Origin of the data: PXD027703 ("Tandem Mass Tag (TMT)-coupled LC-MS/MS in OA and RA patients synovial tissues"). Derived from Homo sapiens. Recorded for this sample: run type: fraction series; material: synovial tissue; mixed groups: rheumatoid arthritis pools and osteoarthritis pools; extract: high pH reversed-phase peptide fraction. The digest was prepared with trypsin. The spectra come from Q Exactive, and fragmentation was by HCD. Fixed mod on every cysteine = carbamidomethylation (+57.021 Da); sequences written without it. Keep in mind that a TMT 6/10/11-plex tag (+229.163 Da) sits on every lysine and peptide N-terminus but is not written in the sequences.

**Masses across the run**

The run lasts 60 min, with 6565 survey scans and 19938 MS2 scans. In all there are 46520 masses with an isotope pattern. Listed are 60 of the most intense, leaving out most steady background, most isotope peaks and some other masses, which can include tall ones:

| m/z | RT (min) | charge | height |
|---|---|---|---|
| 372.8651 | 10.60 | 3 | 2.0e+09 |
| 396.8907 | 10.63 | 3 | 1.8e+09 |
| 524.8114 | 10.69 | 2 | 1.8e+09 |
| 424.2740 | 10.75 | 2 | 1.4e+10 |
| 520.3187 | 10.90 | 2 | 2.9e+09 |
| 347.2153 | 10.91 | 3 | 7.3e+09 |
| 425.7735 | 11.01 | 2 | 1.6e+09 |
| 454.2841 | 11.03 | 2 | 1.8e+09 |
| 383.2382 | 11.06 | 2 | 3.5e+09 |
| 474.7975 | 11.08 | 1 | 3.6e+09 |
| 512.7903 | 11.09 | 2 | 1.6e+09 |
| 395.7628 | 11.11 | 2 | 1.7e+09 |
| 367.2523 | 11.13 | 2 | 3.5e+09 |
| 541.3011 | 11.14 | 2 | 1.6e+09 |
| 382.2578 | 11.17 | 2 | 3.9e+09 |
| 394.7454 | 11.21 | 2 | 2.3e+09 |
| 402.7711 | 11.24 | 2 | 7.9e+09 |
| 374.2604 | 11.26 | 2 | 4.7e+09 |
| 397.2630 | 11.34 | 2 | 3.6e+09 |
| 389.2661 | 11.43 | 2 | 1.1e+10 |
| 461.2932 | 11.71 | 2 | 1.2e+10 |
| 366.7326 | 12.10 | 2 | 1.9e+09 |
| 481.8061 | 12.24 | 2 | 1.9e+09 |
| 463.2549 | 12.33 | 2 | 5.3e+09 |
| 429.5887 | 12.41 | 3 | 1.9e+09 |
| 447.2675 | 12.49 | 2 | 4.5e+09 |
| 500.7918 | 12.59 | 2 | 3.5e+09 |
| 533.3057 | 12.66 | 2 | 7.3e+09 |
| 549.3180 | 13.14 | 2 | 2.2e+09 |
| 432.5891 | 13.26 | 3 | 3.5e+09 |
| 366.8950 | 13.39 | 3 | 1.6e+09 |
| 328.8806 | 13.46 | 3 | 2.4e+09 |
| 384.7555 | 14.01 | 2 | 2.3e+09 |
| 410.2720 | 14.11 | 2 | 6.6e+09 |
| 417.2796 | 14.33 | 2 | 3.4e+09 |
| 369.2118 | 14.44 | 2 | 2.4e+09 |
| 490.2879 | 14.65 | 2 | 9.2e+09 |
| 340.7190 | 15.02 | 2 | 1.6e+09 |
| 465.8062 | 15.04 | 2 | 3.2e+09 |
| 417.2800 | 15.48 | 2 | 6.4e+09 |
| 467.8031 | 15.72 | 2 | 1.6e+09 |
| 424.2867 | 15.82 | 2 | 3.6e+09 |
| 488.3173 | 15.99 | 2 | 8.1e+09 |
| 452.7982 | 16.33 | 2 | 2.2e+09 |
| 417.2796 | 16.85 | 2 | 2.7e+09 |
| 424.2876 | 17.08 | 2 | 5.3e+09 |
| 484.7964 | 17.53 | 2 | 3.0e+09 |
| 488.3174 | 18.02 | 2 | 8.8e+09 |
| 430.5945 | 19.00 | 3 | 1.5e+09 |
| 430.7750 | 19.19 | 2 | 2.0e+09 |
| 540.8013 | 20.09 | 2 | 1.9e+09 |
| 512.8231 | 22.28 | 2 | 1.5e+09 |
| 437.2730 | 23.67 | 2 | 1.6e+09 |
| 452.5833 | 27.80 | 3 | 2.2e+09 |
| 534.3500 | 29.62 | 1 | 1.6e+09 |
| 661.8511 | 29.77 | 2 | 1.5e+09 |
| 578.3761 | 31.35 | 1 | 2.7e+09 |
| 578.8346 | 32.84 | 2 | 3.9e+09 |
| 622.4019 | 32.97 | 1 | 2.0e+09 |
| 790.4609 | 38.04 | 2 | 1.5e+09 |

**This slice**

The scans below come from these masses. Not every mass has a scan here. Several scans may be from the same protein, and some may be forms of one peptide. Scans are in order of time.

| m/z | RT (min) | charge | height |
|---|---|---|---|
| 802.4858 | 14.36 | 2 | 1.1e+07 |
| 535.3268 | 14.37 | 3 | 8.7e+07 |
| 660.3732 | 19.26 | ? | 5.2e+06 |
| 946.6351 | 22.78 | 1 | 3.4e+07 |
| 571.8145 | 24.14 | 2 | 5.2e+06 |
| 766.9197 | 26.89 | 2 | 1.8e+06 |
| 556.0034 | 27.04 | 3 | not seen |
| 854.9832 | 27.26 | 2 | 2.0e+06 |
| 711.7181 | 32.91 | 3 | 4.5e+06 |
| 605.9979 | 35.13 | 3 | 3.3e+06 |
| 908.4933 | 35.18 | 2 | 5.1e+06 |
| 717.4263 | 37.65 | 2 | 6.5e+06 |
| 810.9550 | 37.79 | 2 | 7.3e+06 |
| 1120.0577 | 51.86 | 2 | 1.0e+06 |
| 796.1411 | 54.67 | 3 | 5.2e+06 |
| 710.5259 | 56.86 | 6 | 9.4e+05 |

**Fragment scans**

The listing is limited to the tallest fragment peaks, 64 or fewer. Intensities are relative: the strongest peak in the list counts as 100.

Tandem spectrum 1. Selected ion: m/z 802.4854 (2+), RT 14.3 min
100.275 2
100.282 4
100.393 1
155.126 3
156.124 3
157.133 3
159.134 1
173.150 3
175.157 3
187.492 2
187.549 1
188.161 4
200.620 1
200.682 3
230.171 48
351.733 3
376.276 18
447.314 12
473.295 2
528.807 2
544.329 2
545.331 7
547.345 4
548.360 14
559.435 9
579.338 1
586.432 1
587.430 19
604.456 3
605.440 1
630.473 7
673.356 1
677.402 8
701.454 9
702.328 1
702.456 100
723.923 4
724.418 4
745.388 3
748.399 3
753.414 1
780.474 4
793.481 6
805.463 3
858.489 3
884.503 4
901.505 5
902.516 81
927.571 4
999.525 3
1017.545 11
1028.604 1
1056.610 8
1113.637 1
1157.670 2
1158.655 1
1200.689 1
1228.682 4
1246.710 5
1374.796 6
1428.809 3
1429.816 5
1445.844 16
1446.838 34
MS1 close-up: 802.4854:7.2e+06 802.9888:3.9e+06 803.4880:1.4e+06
Peak annotations: y1 = 376.276 | y2 = 447.314 | y3 = 548.360 | y4 = 677.402 | y5 = 805.463 | y6 = 902.516 | y7 = 1017.545 | b1 = 587.430 | b2 = 702.456 | b4 = 927.571 | b5 = 1056.610 | b5 2+ = 528.807 | b6 = 1157.670 | b6 2+ = 579.338 | b7 = 1228.682 | y6-H2O = 884.503 | y7-H2O = 999.525 | a1 = 559.435 | parent-H2O 2+ = 793.481 | cleaved tag = 230.171
Match: KDPQETAK, 99%

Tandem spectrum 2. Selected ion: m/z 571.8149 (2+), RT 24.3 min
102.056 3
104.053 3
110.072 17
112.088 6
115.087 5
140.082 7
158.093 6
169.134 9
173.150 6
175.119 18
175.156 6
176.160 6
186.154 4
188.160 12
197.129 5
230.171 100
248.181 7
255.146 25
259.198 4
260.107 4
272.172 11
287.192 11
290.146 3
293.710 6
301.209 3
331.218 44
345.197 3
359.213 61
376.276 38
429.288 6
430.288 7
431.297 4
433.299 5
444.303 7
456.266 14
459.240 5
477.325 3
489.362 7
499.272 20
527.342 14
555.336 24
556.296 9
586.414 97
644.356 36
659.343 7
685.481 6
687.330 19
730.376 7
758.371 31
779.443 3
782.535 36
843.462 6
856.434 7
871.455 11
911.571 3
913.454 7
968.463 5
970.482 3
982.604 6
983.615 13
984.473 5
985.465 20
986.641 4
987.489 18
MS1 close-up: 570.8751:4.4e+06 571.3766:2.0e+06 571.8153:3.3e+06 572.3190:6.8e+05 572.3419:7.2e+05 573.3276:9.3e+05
Peak annotations: y1 = 175.119 | y2 = 272.172 | y6 = 644.356 | y8 = 856.434 | b1 = 287.192 | b3 = 499.272 | b4 = 556.296 | b5 = 687.330 | b6 = 758.371 | b7 = 871.455 | y1-NH3 = 158.093 | y2-NH3 = 255.146 | a1 = 259.198 | a5 = 659.343 | a6 = 730.376 | a7 = 843.462 | int(GMA) = 260.107 | imm M = 104.053 | imm R-NH3 = 112.088 | cleaved tag = 230.171
Match: GPDGMALPR, 99%

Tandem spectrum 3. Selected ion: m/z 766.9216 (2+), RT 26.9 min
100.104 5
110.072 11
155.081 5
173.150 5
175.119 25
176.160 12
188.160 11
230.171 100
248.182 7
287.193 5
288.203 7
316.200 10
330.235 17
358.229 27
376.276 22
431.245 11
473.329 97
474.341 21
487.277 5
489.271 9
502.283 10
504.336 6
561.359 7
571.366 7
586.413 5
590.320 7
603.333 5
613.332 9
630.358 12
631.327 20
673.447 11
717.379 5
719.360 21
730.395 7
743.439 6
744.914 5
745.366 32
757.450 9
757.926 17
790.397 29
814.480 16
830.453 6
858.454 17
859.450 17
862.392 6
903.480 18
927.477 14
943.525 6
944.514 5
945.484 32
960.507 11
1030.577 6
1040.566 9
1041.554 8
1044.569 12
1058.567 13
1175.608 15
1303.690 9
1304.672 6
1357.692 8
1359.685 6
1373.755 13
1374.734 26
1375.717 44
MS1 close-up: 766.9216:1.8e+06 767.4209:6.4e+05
Peak annotations: y1 = 175.119 | y2 = 288.203 | y6 = 630.358 | y7 = 743.439 | y8 = 814.480 | y9 = 943.525 | y10 = 1044.569 | y11 = 1175.608 | b1 = 358.229 | b2 = 489.271 | b3 = 590.320 | b4 = 719.360 | b5 = 790.397 | b6 = 903.480 | b7 = 960.507 | y6-NH3 = 613.332 | a1 = 330.235 | cleaved tag = 230.171
Match: QMTEAIGPSTIR, 99%

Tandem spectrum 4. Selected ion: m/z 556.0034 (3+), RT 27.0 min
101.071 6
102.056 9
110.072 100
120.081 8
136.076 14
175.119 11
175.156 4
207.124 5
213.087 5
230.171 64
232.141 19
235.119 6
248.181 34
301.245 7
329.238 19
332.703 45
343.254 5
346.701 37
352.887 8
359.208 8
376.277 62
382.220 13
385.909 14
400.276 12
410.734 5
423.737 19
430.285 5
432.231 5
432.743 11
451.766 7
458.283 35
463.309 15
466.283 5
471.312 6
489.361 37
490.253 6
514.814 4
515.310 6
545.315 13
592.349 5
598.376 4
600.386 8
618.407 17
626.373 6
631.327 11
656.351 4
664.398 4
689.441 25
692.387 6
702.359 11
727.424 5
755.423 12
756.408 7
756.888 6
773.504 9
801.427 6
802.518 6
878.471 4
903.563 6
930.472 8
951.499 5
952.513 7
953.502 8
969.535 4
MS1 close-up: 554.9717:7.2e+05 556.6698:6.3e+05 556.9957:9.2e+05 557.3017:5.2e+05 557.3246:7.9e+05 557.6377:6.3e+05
Peak annotations: y1 = 376.277 | y2 = 489.361 | y3 = 618.407 | y4 = 689.441 | y5 = 802.518 | b1 = 329.238 | b2 = 458.283 | b4 2+ = 346.701 | b5 2+ = 382.220 | b6 2+ = 432.743 | b6-H2O 2+ = 423.737 | a1 = 301.245 | a2 = 430.285 | int(PH-CO) = 207.124 | int(PH) = 235.119 | imm E = 102.056 | imm H = 110.072 | cleaved tag = 230.171
Match: VEPHATIAEIK, 99%

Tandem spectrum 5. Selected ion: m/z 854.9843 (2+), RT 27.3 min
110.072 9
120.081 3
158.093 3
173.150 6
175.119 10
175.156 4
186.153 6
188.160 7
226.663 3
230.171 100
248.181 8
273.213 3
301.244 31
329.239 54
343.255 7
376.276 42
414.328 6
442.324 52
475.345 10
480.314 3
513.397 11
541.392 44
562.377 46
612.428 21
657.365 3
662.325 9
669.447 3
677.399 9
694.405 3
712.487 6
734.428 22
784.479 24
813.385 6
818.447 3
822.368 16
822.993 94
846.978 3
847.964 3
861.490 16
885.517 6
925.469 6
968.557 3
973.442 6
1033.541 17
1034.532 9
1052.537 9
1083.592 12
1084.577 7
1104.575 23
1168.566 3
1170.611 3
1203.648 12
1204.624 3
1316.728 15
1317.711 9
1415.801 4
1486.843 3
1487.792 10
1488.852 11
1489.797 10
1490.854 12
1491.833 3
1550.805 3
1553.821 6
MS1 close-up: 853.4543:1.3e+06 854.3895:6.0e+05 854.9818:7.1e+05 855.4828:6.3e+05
Peak annotations: y1 = 376.276 | y2 = 475.345 | y3 = 562.377 | y4 = 677.399 | y9 = 1168.566 | b1 = 329.239 | b2 = 442.324 | b3 = 541.392 | b4 = 612.428 | b5 = 669.447 | b6 = 784.479 | b7 = 885.517 | y6-CH4SO = 861.490 | y8-CH4SO = 1033.541 | y9-CH4SO = 1104.575 | y10-CH4SO = 1203.648 | y11-CH4SO = 1316.728 | b8-CH4SO = 968.557 | b9-CH4SO = 1083.592 | a1 = 301.244 | a2 = 414.328 | a3 = 513.397 | cleaved tag = 230.171
Match: VLVAGDTM[Oxidation]DSVK, 99%

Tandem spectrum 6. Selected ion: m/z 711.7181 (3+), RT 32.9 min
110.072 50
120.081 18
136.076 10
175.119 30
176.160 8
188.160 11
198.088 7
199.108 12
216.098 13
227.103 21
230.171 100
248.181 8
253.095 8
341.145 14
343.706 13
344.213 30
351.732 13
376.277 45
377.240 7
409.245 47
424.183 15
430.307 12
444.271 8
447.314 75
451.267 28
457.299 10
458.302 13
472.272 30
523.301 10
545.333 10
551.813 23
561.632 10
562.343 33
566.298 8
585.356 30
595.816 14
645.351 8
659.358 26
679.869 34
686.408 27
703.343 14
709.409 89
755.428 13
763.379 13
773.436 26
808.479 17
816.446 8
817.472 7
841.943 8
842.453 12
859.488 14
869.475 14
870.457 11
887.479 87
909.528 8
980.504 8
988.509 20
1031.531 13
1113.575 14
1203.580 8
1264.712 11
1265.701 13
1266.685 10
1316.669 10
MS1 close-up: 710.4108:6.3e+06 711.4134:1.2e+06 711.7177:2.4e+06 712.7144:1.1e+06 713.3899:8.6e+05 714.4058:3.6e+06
Peak annotations: y1 = 175.119 | y3 = 451.267 | y4 = 566.298 | y6 = 816.446 | y8 = 1031.531 | y10 = 1203.580 | y11 = 1316.669 | b2 2+ = 351.732 | b3 2+ = 409.245 | b6 2+ = 551.813 | b8 2+ = 659.358 | b11 2+ = 841.943 | imm H = 110.072 | imm Y = 136.076 | cleaved tag = 230.171 | b11 2+ iso1 = 842.453
Match: KDDLGDTNLHDYLR, 99%

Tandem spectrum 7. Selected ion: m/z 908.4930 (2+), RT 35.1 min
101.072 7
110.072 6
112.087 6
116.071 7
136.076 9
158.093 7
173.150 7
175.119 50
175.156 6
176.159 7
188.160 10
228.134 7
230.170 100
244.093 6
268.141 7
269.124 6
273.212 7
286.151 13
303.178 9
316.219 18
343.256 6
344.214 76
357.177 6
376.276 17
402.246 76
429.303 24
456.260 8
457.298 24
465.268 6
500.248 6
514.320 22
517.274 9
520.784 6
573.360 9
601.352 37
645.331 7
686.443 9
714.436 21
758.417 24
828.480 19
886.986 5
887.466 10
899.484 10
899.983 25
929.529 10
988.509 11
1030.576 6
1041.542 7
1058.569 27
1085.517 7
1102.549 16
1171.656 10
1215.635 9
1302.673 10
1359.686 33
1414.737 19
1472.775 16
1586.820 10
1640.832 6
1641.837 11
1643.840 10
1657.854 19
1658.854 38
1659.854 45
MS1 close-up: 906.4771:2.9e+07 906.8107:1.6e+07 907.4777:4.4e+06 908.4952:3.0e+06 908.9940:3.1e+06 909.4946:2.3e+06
Peak annotations: y1 = 175.119 | y2 = 303.178 | y3 = 402.246 | y4 = 517.274 | y5 = 645.331 | y6 = 758.417 | y7 = 887.466 | y8 = 988.509 | y9 = 1102.549 | y10 = 1215.635 | y11 = 1302.673 | y12 = 1359.686 | y13 = 1472.775 | b1 = 344.214 | b2 = 457.298 | b3 = 514.320 | b4 = 601.352 | b5 = 714.436 | b6 = 828.480 | b7 = 929.529 | b8 = 1058.569 | b9 = 1171.656 | b11 = 1414.737 | y1-NH3 = 158.093 | y2-NH3 = 286.151 | y4-NH3 = 500.248 | y9-NH3 = 1085.517 | b8-NH3 = 1041.542 | a1 = 316.219 | a2 = 429.303 | a4 = 573.360 | a5 = 686.443 | a8 = 1030.576 | parent-H2O 2+ = 899.484 | parent-NH3 2+ = 899.983 | int(IN) = 228.134 | int(QD) = 244.093 | int(LQD) = 357.177 | imm Q = 101.072 | imm R-NH3 = 112.087 | cleaved tag = 230.170
Match: NLGSINTELQDVQR, 99%

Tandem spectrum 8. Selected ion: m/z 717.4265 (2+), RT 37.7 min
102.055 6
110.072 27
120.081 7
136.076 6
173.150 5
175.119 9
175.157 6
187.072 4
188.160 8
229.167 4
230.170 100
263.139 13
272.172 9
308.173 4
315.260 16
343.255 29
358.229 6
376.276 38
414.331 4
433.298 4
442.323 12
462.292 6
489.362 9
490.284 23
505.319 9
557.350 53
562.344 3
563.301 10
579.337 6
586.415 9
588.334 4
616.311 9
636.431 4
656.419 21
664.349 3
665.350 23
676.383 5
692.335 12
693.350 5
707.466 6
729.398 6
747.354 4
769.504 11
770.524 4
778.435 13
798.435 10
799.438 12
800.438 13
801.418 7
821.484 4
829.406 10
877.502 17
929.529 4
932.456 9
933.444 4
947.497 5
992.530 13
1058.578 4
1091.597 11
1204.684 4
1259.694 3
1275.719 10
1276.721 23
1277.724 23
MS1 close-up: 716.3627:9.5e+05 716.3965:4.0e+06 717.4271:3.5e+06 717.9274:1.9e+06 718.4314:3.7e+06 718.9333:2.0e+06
Peak annotations: y1 = 376.276 | y2 = 505.319 | y3 = 665.350 | y4 = 778.435 | y5 = 877.502 | y6 = 992.530 | y7 = 1091.597 | b1 = 343.255 | b2 = 442.323 | b3 = 557.350 | b4 = 656.419 | b5 = 769.504 | b6 = 929.529 | b7 = 1058.578 | a1 = 315.260 | a2 = 414.331 | imm E = 102.055 | cleaved tag = 230.170
Match: LVDVICEK, 99%

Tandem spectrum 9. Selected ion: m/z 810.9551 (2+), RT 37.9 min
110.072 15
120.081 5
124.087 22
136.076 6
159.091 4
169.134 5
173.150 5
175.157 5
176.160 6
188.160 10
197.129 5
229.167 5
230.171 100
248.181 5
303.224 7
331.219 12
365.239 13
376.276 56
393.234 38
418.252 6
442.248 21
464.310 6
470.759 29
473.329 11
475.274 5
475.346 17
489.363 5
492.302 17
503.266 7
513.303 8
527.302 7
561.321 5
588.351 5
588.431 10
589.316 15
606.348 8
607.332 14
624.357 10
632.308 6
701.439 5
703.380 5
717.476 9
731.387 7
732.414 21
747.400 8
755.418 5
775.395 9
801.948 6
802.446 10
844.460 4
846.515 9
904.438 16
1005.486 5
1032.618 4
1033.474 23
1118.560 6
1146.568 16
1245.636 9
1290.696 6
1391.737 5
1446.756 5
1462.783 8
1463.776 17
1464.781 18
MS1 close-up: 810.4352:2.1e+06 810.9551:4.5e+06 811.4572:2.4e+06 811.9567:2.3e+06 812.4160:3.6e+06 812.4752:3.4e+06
Peak annotations: y1 = 376.276 | y2 = 475.346 | y3 = 588.431 | y4 = 717.476 | y5 = 846.515 | y9 = 1290.696 | b1 = 331.219 | b2 = 418.252 | b3 = 475.274 | b4 = 589.316 | b5 = 775.395 | b6 = 904.438 | b7 = 1033.474 | b8 = 1146.568 | b9 = 1245.636 | a1 = 303.224 | a4 = 561.321 | a5 = 747.400 | a7 = 1005.486 | parent-H2O 2+ = 801.948 | parent-NH3 2+ = 802.446 | imm W = 159.091 | cleaved tag = 230.171
Match: TSGNWEELVK, 99%

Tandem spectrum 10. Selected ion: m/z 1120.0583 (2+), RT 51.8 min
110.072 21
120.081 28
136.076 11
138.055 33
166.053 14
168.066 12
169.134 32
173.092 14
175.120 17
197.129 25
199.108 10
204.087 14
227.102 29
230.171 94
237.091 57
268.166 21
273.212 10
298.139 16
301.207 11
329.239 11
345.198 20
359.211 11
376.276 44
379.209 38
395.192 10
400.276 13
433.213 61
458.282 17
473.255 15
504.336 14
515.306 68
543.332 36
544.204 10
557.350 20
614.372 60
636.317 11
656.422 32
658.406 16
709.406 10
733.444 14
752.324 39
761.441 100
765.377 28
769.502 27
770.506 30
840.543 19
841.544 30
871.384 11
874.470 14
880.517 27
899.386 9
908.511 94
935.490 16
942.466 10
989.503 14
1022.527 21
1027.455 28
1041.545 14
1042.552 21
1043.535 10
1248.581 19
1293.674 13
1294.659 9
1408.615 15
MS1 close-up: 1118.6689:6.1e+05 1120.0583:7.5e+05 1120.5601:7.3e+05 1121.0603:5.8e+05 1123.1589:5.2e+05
Peak annotations: y1 = 166.053 | y2 = 237.091 | y4 = 433.213 | b1 = 301.207 | b2 = 400.276 | b3 = 515.306 | b4 = 614.372 | b5 = 761.441 | b6 = 908.511 | y2-CH4SO = 173.092 | a1 = 273.212 | a5 = 733.444 | a6 = 880.517 | int(PVA) = 268.166 | int(PEA) = 298.139 | int(PPEA) = 395.192 | imm F = 120.081 | cleaved tag = 230.171
Match: AVDVFFPPEAQNDFPVAM[Oxidation], 99%

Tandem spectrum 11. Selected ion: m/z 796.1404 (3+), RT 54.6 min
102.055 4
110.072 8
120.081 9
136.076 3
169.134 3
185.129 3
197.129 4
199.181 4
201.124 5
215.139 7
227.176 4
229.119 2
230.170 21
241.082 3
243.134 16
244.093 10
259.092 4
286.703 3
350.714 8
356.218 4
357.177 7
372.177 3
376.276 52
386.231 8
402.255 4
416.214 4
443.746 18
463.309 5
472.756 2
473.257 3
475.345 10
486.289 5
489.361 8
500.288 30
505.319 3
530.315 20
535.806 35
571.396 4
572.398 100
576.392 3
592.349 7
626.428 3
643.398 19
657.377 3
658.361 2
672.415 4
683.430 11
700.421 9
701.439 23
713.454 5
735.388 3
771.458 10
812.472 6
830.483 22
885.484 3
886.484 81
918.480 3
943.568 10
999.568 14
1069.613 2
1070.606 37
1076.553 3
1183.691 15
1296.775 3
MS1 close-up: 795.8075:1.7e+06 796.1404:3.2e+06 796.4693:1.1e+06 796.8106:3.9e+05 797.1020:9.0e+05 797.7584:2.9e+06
Peak annotations: y1 = 376.276 | b5 = 771.458 | b6 = 886.484 | b7 = 999.568 | b13 2+ = 885.484 | imm E = 102.055 | imm F = 120.081 | cleaved tag = 230.170
Match: LSLPMDIRLPQEFLQK, 30%

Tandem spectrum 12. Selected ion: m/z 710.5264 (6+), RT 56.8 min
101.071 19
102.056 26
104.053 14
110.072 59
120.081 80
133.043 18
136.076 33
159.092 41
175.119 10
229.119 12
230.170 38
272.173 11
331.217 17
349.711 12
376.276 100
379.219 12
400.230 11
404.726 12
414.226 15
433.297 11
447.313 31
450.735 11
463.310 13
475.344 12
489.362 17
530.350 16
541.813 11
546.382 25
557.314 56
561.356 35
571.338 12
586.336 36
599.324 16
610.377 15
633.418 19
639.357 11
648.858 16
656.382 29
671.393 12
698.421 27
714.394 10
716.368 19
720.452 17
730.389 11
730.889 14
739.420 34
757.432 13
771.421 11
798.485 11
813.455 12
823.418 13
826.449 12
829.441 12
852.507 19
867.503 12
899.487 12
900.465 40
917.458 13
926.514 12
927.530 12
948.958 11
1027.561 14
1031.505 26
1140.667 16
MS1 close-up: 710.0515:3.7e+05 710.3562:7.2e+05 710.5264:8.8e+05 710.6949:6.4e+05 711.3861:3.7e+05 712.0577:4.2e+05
Peak annotations: y1 = 376.276 | y2 = 447.313 | y3 = 561.356 | y4 = 698.421 | y4 2+ = 349.711 | y6 = 926.514 | y8 2+ = 541.813 | y9 2+ = 599.324 | y10 2+ = 648.858 | y11 2+ = 730.389 | y12 2+ = 823.418 | b1 = 331.217 | b3 = 557.314 | b4 = 656.382 | b5 = 757.432 | b6 = 917.458 | b15 2+ = 948.958 | b5-H2O = 739.420 | int(EV) = 229.119 | imm Q = 101.071 | imm E = 102.056 | imm H = 110.072 | imm F = 120.081 | imm C(cam) = 133.043 | imm Y = 136.076 | imm W = 159.092 | cleaved tag = 230.170 | y11 2+ iso1 = 730.889
Match: TPEVTCVVVDVSHEDPEVQFNWYVDGVEVHNAK selected as M+2, 95%

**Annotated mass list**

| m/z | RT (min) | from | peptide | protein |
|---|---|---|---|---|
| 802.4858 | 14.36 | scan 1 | KDPQETAK | MVP |
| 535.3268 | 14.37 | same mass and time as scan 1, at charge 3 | KDPQETAK | MVP |
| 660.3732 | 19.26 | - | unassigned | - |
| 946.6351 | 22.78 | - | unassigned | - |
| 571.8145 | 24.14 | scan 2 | GPDGMALPR | MVP |
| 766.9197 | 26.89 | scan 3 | QMTEAIGPSTIR | MVP |
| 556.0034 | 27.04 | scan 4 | VEPHATIAEIK | TECR |
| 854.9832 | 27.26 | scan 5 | VLVAGDTM[Oxidation]DSVK | AP2A2 |
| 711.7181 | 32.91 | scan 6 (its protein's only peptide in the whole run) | KDDLGDTNLHDYLR | GIMAP4 (rests on one peptide) |
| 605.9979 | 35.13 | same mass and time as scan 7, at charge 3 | NLGSINTELQDVQR | SEC22B |
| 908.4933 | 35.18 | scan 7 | NLGSINTELQDVQR | SEC22B |
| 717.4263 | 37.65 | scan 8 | LVDVICEK | RAB3D (or a close relative) |
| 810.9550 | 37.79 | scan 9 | TSGNWEELVK | CLTC |
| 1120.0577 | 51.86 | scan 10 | AVDVFFPPEAQNDFPVAM[Oxidation] | CLTC (or a close relative) |
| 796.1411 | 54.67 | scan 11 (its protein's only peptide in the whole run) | LSLPMDIRLPQEFLQK (only a guess) | CDK18, if the peptide is right (rests on one peptide) |
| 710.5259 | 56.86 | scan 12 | TPEVTCVVVDVSHEDPEVQFNWYVDGVEVHNAK selected as M+2 | IGHG2 |

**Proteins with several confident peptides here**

- Scans 1, 2 and 3: 3 peptides of Major vault protein (MVP, Q14764). These scans cover residues 553-560, 613-621 and 797-808 of its 893 residues.
- Scans 9 and 10: 2 peptides of Clathrin heavy chain 1 (CLTC, Q00610). These scans cover residues 247-264 and 1146-1155 of its 1675 residues. 1 of the peptides could also come from a close relative.